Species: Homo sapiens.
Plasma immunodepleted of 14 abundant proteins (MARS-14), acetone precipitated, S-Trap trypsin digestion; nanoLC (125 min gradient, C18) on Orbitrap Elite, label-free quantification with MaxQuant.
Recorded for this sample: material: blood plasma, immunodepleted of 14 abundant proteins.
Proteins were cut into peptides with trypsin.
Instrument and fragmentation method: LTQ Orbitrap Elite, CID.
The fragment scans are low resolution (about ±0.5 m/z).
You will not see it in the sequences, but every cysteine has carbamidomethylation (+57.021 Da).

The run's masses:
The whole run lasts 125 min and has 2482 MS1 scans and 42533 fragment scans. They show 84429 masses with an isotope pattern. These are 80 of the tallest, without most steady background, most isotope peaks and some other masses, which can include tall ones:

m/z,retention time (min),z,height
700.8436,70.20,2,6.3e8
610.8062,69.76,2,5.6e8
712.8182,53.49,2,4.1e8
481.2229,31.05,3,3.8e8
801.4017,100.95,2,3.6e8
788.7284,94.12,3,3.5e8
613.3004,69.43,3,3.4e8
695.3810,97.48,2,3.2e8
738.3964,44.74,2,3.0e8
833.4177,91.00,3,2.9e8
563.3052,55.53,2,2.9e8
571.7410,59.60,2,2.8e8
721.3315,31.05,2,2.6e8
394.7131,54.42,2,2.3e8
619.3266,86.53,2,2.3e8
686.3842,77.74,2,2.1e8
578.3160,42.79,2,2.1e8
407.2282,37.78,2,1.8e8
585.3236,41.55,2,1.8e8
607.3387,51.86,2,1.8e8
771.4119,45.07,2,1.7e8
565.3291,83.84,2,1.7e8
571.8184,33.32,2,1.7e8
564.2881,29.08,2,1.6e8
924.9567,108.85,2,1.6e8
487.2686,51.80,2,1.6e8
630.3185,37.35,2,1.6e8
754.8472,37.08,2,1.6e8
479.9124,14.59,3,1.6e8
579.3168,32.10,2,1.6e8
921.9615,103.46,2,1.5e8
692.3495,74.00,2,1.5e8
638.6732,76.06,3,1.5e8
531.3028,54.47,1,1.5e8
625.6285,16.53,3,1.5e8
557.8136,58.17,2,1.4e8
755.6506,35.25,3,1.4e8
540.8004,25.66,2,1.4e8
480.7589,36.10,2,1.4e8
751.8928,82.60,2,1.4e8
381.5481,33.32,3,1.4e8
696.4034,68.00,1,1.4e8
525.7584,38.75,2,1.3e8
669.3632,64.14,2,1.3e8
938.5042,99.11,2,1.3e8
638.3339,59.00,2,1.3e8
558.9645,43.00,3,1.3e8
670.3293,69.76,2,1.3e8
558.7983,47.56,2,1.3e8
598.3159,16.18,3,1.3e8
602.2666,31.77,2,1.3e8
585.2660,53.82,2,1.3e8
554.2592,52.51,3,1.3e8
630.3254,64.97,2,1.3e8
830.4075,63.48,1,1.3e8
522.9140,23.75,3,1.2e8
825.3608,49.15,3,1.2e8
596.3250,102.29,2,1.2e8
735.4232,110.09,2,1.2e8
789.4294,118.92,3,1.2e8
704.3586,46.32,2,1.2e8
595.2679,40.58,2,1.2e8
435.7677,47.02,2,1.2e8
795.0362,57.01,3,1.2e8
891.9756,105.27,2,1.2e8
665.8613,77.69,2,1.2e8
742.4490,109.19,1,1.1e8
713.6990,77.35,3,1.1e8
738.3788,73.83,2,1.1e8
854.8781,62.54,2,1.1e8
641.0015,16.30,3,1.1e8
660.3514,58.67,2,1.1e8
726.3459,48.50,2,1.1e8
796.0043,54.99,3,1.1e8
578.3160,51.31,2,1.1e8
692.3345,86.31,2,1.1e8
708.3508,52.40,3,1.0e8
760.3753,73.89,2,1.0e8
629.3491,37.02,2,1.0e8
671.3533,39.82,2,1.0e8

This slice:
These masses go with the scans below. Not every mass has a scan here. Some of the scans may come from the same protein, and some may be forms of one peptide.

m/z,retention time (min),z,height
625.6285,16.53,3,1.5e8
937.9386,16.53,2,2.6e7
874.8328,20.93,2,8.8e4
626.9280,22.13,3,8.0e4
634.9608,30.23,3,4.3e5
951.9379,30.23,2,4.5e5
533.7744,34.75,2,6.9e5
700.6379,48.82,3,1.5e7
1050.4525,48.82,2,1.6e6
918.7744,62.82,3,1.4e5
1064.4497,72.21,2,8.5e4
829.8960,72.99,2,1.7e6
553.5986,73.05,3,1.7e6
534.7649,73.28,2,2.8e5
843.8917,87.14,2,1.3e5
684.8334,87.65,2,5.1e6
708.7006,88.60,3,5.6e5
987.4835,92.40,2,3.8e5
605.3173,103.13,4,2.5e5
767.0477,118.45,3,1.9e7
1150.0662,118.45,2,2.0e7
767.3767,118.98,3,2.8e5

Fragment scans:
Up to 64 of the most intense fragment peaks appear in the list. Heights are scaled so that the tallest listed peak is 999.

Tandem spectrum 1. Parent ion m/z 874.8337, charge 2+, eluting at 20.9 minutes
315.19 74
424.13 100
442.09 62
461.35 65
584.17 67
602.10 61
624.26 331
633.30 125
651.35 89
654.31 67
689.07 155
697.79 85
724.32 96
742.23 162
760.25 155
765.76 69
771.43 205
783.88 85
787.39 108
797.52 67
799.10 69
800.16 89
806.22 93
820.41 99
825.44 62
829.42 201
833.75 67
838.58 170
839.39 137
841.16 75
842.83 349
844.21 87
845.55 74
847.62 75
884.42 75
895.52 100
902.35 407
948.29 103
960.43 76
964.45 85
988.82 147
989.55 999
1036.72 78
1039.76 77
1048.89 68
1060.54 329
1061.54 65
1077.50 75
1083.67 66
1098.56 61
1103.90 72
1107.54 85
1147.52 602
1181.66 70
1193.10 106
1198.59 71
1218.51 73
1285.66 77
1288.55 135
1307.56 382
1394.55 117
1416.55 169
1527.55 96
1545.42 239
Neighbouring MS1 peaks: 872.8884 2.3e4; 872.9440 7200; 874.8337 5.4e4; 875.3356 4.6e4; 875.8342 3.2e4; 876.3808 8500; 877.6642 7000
Assignments: 461.35 [y4]; 624.26 [y5]; 771.43 [y6]; 902.35 [y7]; 989.55 [y8]; 1060.54 [y9]; 1147.52 [y10]; 1307.56 [y11]; 654.31 [y11++]; 1394.55 [y12]; 697.79 [y12++]; 442.09 [b5]; 602.10 [b6]; 760.25 [b8]; 1288.55 [b12]; 1416.55 [b13]; 1545.42 [b14]; 315.19 [y3-H2O]; 884.42 [y7-H2O]; 424.13 [b5-H2O]; 584.17 [b6-H2O]; 742.23 [b8-H2O]; 829.42 [b9-H2O]; 960.43 [b10-H2O]; 1107.54 [b11-H2O]; 1527.55 [b14-H2O]; 689.07 [b7 or y12-H2O++]; 1061.54 [y9 M+1]
Candidate: AD(-h2o)GESCSASMM(ox)YQEGK
Assignment confidence: moderate
Other candidates: ADGE(-h2o)SCSASMM(ox)YQEGK (very weak)
Localization is not certain.

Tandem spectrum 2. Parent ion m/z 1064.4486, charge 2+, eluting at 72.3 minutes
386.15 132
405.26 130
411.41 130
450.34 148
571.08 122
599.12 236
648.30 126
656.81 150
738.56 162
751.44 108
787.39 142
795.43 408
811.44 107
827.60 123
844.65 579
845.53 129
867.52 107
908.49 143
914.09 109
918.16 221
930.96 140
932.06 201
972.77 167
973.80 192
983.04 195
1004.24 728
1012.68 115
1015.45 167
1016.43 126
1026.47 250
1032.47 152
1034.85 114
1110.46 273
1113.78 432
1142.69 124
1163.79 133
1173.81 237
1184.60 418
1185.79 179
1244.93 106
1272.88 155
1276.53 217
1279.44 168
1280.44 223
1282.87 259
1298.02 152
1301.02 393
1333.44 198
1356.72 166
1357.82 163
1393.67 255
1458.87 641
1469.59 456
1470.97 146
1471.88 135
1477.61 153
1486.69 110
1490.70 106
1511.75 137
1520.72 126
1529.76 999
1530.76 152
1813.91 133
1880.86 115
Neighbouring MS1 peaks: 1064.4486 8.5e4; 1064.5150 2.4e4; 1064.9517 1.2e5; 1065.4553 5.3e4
Assignments: 1012.68 [y9]; 1113.78 [y10]; 1276.53 [y11]; 1333.44 [y12]; 1529.76 [y14]; 914.09 [y16++]; 599.12 [b4]; 795.43 [b6]; 1015.45 [b8]; 1880.86 [b16]; 1511.75 [y14-H2O]; 411.41 [a3]; 1016.43 [b8 M+1]; 1530.76 [y14 M+1]
Candidate: (fo)-LCHCPVGYTGAFCDVDTK
Assignment confidence: moderate

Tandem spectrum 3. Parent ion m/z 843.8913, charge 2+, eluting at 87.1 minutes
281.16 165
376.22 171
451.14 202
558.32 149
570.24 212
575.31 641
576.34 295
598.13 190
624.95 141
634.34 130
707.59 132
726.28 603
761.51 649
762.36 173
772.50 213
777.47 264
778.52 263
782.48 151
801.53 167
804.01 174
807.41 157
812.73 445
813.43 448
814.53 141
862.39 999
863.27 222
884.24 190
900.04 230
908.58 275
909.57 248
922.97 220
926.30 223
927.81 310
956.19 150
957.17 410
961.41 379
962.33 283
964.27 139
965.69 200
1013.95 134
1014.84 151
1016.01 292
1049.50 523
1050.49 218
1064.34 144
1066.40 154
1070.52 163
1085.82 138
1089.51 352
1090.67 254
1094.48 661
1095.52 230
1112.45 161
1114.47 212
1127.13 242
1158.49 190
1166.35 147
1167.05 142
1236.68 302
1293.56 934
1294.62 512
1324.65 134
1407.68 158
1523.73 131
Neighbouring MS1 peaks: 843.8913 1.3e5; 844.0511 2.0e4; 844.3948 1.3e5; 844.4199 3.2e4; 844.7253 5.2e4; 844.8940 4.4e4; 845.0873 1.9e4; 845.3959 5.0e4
Assignments: 575.31 [y5]; 761.51 [y6]; 862.39 [y7]; 961.41 [y8]; 1089.51 [y9]; 1236.68 [y10]; 1293.56 [y11]; 772.50 [y13++]; 281.16 [b2]; 451.14 [b4]; 598.13 [b5]; 726.28 [b6]; 926.30 [b8]; 1112.45 [b9]; 1324.65 [b11]; 558.32 [y5-NH3]; 376.22 [b3-H2O]; 807.41 [b7-H2O]; 1094.48 [b9-H2O]; 1523.73 [b13-NH3]; 570.24 [a5]; 576.34 [y5 M+1]; 762.36 [y6 M+1]; 863.27 [y7 M+1]; 962.33 [y8 M+1]; 1090.67 [y9 M+1]; 1294.62 [y11 M+1]
Candidate: (fo)-DHLGFQVTWPDESK
Assignment confidence: moderate

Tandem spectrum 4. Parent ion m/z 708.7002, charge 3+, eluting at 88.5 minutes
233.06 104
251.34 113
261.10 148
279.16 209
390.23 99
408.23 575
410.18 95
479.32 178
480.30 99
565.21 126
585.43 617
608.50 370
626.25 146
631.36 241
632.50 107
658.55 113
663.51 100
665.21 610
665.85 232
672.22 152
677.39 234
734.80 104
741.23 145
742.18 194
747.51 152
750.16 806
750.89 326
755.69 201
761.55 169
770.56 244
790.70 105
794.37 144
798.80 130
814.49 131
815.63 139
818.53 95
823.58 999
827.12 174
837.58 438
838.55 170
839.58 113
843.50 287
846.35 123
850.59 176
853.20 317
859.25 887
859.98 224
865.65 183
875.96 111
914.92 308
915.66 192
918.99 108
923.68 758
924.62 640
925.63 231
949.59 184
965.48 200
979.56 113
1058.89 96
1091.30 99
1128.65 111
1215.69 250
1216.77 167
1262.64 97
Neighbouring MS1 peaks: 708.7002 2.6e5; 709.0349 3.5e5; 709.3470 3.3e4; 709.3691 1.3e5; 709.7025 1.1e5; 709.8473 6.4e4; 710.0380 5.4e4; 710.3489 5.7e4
Assignments: 585.43 [y5]; 837.58 [y7]; 965.48 [y8]; 1128.65 [y9]; 1215.69 [y10]; 608.50 [y10++]; 750.16 [y13++]; 823.58 [y14++]; 859.25 [y15++]; 923.68 [y16++]; 279.16 [b2]; 408.23 [b3]; 479.32 [b4]; 626.25 [b5]; 770.56 [b13++]; 827.12 [b14++]; 918.99 [b16++]; 261.10 [b2-H2O]; 390.23 [b3-H2O]; 761.55 [b13-H2O++]; 838.55 [y7 M+1]; 1216.77 [y10 M+1]
Candidate: (fo)-LHEAFSPVSYQHDLALLR
Assignment confidence: strong

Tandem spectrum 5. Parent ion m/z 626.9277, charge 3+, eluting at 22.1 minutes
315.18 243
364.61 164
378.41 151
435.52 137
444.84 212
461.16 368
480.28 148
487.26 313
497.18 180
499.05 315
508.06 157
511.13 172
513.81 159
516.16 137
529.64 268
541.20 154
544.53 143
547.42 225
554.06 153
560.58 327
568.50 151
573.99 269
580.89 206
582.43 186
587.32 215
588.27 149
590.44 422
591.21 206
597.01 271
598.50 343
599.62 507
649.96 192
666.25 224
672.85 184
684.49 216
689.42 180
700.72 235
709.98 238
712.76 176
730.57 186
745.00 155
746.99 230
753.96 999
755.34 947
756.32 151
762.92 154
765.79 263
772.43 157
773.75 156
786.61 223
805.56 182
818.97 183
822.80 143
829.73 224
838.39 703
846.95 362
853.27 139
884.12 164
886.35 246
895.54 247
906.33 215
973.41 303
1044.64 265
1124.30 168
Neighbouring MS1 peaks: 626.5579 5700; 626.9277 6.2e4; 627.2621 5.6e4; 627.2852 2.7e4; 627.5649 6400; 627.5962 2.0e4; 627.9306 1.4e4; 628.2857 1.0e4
Assignments: 461.16 [y4]; 755.34 [y6]; 378.41 [y6++]; 886.35 [y7]; 973.41 [y8]; 487.26 [y8++]; 315.18 [b3]; 906.33 [b9]; 497.18 [b10++]; 709.98 [b13++]; 838.39 [b15++]; 444.84 [b9-H2O++]; 773.75 [b14++ or y14-H2O++]; 756.32 [y6 M+1]
Candidate: KADGESCSASMMYQEGK
Assignment confidence: very strong

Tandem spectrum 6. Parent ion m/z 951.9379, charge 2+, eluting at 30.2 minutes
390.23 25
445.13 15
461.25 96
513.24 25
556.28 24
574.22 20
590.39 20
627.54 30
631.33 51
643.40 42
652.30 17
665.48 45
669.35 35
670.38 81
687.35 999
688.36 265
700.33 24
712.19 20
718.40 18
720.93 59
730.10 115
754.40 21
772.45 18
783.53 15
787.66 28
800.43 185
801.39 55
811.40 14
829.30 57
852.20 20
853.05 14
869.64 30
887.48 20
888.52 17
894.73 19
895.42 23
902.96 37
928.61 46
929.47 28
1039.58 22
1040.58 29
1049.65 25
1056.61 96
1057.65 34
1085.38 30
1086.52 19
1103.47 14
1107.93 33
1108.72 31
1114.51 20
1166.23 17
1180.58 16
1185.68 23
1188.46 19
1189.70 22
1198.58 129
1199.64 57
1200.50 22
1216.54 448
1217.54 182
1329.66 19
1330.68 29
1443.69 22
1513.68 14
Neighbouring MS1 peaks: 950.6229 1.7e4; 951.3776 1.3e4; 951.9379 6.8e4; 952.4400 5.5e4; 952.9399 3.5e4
Assignments: 390.23 [y3]; 461.25 [y4]; 687.35 [y6]; 800.43 [y7]; 928.61 [y8]; 1056.61 [y9]; 1185.68 [y10]; 665.48 [y12++]; 730.10 [y13++]; 445.13 [b4]; 574.22 [b5]; 631.33 [b6]; 1103.47 [b10]; 1216.54 [b11]; 1513.68 [b14]; 669.35 [y6-H2O]; 670.38 [y6-NH3]; 1039.58 [y9-NH3]; 556.28 [b5-H2O]; 700.33 [b7-H2O]; 829.30 [b8-H2O]; 1085.38 [b10-H2O]; 1198.58 [b11-H2O]; 688.36 [y6 M+1]; 801.39 [y7 M+1]; 929.47 [y8 M+1]; 1057.65 [y9 M+1]; 1217.54 [b11 M+1]
Candidate: (fo)-ATEDEGSEQKIPEATNR
Assignment confidence: strong

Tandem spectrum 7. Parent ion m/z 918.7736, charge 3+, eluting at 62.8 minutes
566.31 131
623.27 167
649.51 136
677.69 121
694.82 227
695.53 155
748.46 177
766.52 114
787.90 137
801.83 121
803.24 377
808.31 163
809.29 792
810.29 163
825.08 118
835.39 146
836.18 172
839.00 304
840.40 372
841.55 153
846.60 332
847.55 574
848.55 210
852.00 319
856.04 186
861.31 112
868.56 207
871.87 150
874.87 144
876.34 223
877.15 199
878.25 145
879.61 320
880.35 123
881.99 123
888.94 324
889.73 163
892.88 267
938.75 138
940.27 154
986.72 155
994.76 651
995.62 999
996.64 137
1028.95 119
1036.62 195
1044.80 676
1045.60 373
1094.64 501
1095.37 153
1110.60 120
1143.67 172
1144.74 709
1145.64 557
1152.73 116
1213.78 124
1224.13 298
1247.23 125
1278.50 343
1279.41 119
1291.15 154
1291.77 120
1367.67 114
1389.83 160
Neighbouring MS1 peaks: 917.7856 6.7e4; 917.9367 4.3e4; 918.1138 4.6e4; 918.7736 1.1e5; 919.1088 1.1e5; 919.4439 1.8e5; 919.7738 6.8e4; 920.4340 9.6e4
Assignments: 847.55 [y6]; 994.76 [y7]; 1291.77 [y9]; 787.90 [y12++]; 938.75 [y15++]; 1044.80 [y17++]; 1144.74 [y19++]; 809.29 [y20+++]; 766.52 [b7]; 879.61 [b8]; 748.46 [b7-H2O]; 848.55 [y6 M+1]
Candidate: AEEHTVVLTVTGEPCHFPFQYHR
Assignment confidence: strong

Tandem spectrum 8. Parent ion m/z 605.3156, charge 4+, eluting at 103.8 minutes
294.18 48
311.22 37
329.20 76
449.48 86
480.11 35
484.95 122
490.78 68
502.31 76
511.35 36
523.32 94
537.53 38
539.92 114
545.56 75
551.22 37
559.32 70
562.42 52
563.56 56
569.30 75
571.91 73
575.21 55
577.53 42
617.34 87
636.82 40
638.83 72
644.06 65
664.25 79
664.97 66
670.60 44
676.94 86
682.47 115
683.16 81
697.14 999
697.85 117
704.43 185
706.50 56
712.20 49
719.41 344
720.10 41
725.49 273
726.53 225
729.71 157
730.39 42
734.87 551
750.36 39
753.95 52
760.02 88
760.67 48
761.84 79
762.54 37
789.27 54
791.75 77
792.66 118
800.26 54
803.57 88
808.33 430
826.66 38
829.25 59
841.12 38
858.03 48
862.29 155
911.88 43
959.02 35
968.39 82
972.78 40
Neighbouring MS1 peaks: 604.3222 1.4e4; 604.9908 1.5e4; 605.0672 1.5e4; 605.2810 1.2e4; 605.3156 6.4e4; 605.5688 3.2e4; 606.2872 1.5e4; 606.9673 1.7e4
Assignments: 502.31 [y4]; 617.34 [y5]; 704.43 [y6]; 803.57 [y7]; 826.66 [y14++]; 862.29 [y15++]; 968.39 [y17++]; 697.14 [y19+++]; 734.87 [y20+++]; 329.20 [b3]; 484.95 [b14+++]; 808.33 [b15++]
Candidate: SKLPGIVAEGRDDLYVSDAFHK isolated at M+1
Assignment confidence: very weak
Other candidates: SKLPGIVAEGR(cit)DDLYVSDAFHK (very weak)
The extra dalton could be deamidation or an isotope peak.

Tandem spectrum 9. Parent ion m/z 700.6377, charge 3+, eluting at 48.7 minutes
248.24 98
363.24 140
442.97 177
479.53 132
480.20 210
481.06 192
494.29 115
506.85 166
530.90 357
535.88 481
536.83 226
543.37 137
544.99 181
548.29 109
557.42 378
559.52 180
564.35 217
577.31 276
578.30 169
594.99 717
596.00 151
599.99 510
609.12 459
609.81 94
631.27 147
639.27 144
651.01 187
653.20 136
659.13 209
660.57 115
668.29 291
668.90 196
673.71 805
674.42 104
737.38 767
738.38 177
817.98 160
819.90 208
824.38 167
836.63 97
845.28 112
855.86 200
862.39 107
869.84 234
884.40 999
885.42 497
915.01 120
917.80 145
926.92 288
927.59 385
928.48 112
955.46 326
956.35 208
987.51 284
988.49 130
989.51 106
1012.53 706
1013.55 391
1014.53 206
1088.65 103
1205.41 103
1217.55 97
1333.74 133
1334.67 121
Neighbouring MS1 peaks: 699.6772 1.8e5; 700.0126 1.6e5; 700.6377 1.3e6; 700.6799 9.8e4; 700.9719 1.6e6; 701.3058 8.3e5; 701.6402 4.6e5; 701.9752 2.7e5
Assignments: 248.24 [y2]; 363.24 [y3]; 577.31 [y5]; 737.38 [y6]; 884.40 [y7]; 442.97 [y7++]; 955.46 [y8]; 1012.53 [y9]; 506.85 [y9++]; 557.42 [y10++]; 639.27 [y11++]; 1333.74 [y12]; 845.28 [y15++]; 609.81 [y16+++]; 668.29 [b5]; 824.38 [b7]; 987.51 [b8]; 494.29 [b8++]; 1088.65 [b9]; 544.99 [b9++]; 609.12 [b11++]; 819.90 [b14++]; 926.92 [b16++]; 548.29 [y10-H2O++]; 535.88 [b9-H2O++]; 564.35 [b10-H2O++]; 599.99 [b11-H2O++]; 738.38 [y6 M+1]; 885.42 [y7 M+1]; 956.35 [y8 M+1]; 988.49 [b8 M+1]; 1013.55 [y9 M+1]; 1334.67 [y12 M+1]
Candidate: LCHCPVGYTGAFCDVDTK
Assignment confidence: very strong

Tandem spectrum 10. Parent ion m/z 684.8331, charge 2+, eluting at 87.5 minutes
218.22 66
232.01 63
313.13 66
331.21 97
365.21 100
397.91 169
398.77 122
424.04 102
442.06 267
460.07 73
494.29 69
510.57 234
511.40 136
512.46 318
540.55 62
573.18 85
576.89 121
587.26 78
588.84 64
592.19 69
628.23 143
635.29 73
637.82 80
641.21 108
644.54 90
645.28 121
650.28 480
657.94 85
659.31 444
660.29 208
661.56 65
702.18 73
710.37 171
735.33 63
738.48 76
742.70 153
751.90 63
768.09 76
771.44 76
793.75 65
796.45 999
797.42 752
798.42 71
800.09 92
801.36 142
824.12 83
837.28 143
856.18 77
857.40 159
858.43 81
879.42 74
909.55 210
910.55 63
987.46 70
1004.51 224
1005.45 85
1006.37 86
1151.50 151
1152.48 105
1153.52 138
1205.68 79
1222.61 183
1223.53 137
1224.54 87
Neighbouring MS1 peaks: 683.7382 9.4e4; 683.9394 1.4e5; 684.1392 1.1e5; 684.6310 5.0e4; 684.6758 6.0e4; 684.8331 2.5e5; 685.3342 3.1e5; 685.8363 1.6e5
Assignments: 218.22 [y2]; 365.21 [y3]; 512.46 [y4]; 659.31 [y5]; 796.45 [y6]; 909.55 [y7]; 576.89 [y9++]; 460.07 [b4]; 573.18 [b5]; 710.37 [b6]; 857.40 [b7]; 1004.51 [b8]; 1151.50 [b9]; 1222.61 [b10]; 494.29 [y4-H2O]; 987.46 [b8-NH3]; 1205.68 [b10-NH3]; 660.29 [y5 M+1]; 858.43 [b7 M+1]; 910.55 [y7 M+1]; 1005.45 [b8 M+1]; 1152.48 [b9 M+1]; 1223.53 [b10 M+1]
Candidate: (fo)-TSDQIHFFFAK
Assignment confidence: moderate
Other candidates: TS(fo)DQIHFFFAK (very weak)
Localization is not certain.

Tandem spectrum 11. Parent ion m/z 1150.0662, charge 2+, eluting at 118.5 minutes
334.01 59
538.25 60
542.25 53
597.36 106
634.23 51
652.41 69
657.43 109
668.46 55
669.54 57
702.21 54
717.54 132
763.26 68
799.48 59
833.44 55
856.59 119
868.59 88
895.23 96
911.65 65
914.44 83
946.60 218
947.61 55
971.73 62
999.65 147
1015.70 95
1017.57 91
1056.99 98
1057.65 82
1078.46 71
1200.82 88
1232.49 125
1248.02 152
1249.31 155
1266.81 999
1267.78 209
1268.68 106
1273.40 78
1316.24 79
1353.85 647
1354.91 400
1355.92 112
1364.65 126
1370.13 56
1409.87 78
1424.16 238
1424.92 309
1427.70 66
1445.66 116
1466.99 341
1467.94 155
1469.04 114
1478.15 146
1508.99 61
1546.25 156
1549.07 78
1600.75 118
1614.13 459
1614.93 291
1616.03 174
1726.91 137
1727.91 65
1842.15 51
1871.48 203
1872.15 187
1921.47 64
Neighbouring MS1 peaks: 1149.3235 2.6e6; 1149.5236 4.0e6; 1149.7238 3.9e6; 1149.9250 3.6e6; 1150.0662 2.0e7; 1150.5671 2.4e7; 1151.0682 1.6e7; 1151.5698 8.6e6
Assignments: 597.36 [y5]; 856.59 [y8]; 1266.81 [y12]; 634.23 [y12++]; 1353.85 [y13]; 1466.99 [y14]; 1614.13 [y15]; 833.44 [b7]; 946.60 [b8]; 1015.70 [b9-H2O]; 947.61 [b8 M+1]; 1267.78 [y12 M+1]; 1354.91 [y13 M+1]; 1467.94 [y14 M+1]
Candidate: NDNDNIFLSPLSISTAFAMTK
Assignment confidence: strong

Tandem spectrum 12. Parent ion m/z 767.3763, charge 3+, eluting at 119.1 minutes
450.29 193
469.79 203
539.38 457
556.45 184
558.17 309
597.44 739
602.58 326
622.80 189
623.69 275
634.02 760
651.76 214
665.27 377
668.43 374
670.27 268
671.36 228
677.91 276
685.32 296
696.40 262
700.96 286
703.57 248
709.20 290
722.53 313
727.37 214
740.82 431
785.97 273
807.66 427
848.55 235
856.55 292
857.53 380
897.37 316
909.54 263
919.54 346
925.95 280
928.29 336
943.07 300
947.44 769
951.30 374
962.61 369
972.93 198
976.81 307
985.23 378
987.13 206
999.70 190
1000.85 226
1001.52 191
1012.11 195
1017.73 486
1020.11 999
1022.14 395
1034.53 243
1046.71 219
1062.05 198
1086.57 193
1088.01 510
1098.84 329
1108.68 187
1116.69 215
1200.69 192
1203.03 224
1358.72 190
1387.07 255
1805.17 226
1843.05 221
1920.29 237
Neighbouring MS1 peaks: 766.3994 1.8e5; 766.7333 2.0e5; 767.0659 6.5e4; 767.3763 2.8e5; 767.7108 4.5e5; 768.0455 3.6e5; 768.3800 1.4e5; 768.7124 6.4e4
Assignments: 450.29 [y4]; 597.44 [y5]; 668.43 [y6]; 856.55 [y8]; 634.02 [y12++]; 807.66 [y15++]; 947.44 [b8]; 1034.53 [b9]; 622.80 [b11++]; 925.95 [b17++]; 670.27 [b6-NH3]
Candidate: NDN(deam)DNIFLSPLSISTAFAMTK
Assignment confidence: very weak
Other candidates: NDNDN(deam)IFLSPLSISTAFAMTK (very weak); N(deam)DNDNIFLSPLSISTAFAMTK (very weak)
Localization is not certain.

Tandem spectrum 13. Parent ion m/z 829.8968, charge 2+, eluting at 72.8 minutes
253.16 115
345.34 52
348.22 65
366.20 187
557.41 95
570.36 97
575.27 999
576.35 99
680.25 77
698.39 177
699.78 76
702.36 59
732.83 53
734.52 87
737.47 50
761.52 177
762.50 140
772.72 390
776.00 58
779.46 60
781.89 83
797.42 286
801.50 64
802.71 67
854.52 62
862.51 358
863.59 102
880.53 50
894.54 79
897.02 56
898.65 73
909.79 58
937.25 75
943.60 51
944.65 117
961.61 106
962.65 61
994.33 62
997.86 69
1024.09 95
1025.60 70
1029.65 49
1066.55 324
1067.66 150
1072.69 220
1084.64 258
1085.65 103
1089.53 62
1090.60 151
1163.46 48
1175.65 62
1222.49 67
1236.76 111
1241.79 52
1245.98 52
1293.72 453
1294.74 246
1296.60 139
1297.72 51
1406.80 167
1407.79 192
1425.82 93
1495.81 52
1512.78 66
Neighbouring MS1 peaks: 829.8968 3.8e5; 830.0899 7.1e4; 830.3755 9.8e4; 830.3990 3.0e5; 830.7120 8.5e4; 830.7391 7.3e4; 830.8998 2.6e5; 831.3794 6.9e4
Assignments: 575.27 [y5]; 761.52 [y6]; 862.51 [y7]; 961.61 [y8]; 1089.53 [y9]; 1236.76 [y10]; 1293.72 [y11]; 1406.80 [y12]; 772.72 [y13++]; 253.16 [b2]; 366.20 [b3]; 570.36 [b5]; 698.39 [b6]; 797.42 [b7]; 898.65 [b8]; 1084.64 [b9]; 1296.60 [b11]; 1425.82 [b12]; 1512.78 [b13]; 345.34 [y3-H2O]; 557.41 [y5-H2O]; 943.60 [y8-H2O]; 944.65 [y8-NH3]; 1072.69 [y9-NH3]; 348.22 [b3-H2O]; 680.25 [b6-H2O]; 779.46 [b7-H2O]; 880.53 [b8-H2O]; 1066.55 [b9-H2O]; 1407.79 [b12-H2O]; 1495.81 [b13-NH3]; 576.35 [y5 M+1]; 863.59 [y7 M+1]; 962.65 [y8 M+1]; 1085.65 [b9 M+1]; 1294.74 [y11 M+1]; 1297.72 [b11 M+1]
Candidate: DHLGFQVTWPDESK
Assignment confidence: very strong

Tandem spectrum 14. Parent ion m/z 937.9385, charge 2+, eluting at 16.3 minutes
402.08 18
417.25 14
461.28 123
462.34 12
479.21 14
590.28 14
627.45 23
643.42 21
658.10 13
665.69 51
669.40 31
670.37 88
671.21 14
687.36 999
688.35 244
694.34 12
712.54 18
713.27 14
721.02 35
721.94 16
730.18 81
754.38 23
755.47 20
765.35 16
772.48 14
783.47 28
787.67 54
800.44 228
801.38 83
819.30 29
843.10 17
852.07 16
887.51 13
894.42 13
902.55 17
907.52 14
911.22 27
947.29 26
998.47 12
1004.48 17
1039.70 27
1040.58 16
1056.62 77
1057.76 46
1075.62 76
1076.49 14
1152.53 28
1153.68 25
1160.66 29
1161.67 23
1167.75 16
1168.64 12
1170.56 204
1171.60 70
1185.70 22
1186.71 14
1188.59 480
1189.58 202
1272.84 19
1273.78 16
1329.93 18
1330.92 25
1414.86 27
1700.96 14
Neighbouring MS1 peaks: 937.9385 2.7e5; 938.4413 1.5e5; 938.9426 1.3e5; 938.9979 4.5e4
Against scan 6, this peptide measures about 28.00 Da lighter. The peaks in common include that scan's y4, y6, y7, y9, y10 and y13++. Moved by the same mass: that scan's b10 to 1075.62, b11 to 1188.59.
Assignments: 461.28 [y4]; 590.28 [y5]; 687.36 [y6]; 800.44 [y7]; 1056.62 [y9]; 1185.70 [y10]; 730.18 [y13++]; 787.67 [y14++]; 819.30 [b8]; 947.29 [b9]; 1075.62 [b10]; 1188.59 [b11]; 643.42 [b12++]; 1414.86 [b13]; 669.40 [y6-H2O]; 670.37 [y6-NH3]; 783.47 [y7-NH3]; 1039.70 [y9-NH3]; 721.02 [y13-H2O++]; 1170.56 [b11-H2O]; 1160.66 [a11]; 462.34 [y4 M+1]; 671.21 [y6-NH3 M+1]; 688.35 [y6 M+1]; 801.38 [y7 M+1]; 1040.58 [y9-NH3 M+1]; 1057.76 [y9 M+1]; 1076.49 [b10 M+1]; 1186.71 [y10 M+1]; 1189.58 [b11 M+1]
Candidate: ATEDEGSEQKIPEATNR
Assignment confidence: very strong

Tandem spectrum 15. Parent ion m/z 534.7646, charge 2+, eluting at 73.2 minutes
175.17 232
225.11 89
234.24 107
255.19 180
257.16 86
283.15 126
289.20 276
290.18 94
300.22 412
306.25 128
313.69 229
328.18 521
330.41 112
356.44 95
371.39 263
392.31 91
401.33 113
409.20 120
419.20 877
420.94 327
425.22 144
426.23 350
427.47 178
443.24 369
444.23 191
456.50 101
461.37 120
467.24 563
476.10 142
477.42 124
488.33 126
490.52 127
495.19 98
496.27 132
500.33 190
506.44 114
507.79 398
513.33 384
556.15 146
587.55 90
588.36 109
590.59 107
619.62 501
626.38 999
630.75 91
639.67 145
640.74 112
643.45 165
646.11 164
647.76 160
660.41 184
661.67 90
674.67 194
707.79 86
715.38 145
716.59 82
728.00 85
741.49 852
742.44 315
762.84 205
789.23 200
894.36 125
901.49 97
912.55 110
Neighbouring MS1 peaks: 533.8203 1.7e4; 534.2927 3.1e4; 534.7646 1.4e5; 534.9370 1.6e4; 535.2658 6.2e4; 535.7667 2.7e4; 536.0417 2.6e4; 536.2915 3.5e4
Assignments: 175.17 [y1]; 289.20 [y2]; 426.23 [y3]; 513.33 [y4]; 257.16 [y4++]; 626.38 [y5]; 313.69 [y5++]; 741.49 [y6]; 371.39 [y6++]; 328.18 [b2]; 443.24 [b3]; 643.45 [b5]; 894.36 [b7]; 409.20 [y3-NH3]; 496.27 [y4-NH3]; 425.22 [b3-H2O]; 300.22 [a2]; 742.44 [y6 M+1]
Candidate: (fo)-WLDLSHNR
Assignment confidence: strong

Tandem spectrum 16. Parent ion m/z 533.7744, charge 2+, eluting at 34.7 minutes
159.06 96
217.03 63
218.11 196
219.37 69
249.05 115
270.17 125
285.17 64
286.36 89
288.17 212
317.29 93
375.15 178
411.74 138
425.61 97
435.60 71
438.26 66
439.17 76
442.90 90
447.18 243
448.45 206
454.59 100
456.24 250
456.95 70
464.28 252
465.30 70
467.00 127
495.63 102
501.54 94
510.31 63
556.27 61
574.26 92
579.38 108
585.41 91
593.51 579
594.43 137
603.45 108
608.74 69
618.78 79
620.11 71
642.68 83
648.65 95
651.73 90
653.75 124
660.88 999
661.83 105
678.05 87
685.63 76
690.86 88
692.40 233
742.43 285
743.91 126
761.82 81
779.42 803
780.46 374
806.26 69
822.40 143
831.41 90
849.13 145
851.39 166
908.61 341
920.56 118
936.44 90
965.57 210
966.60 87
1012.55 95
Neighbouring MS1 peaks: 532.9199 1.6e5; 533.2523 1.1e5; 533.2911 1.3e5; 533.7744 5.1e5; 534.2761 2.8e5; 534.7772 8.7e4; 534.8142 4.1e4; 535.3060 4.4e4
Assignments: 375.15 [y3]; 779.42 [y6]; 908.61 [y7]; 965.57 [y8]; 159.06 [b2]; 288.17 [b3]; 579.38 [b5]; 692.40 [b6]; 920.56 [b8]; 270.17 [b3-H2O]; 780.46 [y6 M+1]; 966.60 [y8 M+1]
Candidate: TGEQYILDK
Assignment confidence: very strong

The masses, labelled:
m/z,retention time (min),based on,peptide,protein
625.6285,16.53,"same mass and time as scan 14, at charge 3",ATEDEGSEQKIPEATNR,SERPINC1
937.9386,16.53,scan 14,ATEDEGSEQKIPEATNR,SERPINC1
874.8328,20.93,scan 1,AD(-h2o)GESCSASMM(ox)YQEGK (site uncertain),SERPINC1
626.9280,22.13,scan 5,KADGESCSASMMYQEGK,SERPINC1
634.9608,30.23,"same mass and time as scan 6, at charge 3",(fo)-ATEDEGSEQKIPEATNR,SERPINC1
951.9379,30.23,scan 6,(fo)-ATEDEGSEQKIPEATNR,SERPINC1
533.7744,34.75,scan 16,TGEQYILDK,CRYBG1
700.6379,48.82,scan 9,LCHCPVGYTGAFCDVDTK,F12
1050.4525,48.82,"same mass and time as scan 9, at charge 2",LCHCPVGYTGAFCDVDTK,F12
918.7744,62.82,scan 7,AEEHTVVLTVTGEPCHFPFQYHR,F12
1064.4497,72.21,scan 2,(fo)-LCHCPVGYTGAFCDVDTK (uncertain),"F12, if the peptide is right"
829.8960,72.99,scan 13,DHLGFQVTWPDESK,CPN2
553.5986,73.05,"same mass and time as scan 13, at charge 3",DHLGFQVTWPDESK,CPN2
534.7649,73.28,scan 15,(fo)-WLDLSHNR,IGFALS
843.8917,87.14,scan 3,(fo)-DHLGFQVTWPDESK (uncertain),"CPN2, if the peptide is right"
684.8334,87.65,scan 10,(fo)-TSDQIHFFFAK (site uncertain),SERPINC1
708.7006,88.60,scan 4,(fo)-LHEAFSPVSYQHDLALLR,F12
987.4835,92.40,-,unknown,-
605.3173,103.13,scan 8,SKLPGIVAEGRDDLYVSDAFHK isolated at M+1 (only a guess),"SERPINC1, if the peptide is right"
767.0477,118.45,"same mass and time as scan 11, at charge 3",NDNDNIFLSPLSISTAFAMTK,SERPINC1
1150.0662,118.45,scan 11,NDNDNIFLSPLSISTAFAMTK,SERPINC1
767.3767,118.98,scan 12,NDN(deam)DNIFLSPLSISTAFAMTK (site uncertain),SERPINC1

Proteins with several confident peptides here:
- Scans 1, 5, 6, 10, 11, 12 and 14: 5 peptides of Antithrombin-III (SERPINC1, P01008). These scans cover residues 62-78, 103-123, 147-157 and 273-289 of its 464 residues. Scan 8 may belong here too.
- Scans 4, 7 and 9: 3 peptides of Coagulation factor XII (F12, P00748). These scans cover residues 33-55, 197-214 and 449-466 of its 615 residues. Scan 2 may belong here too.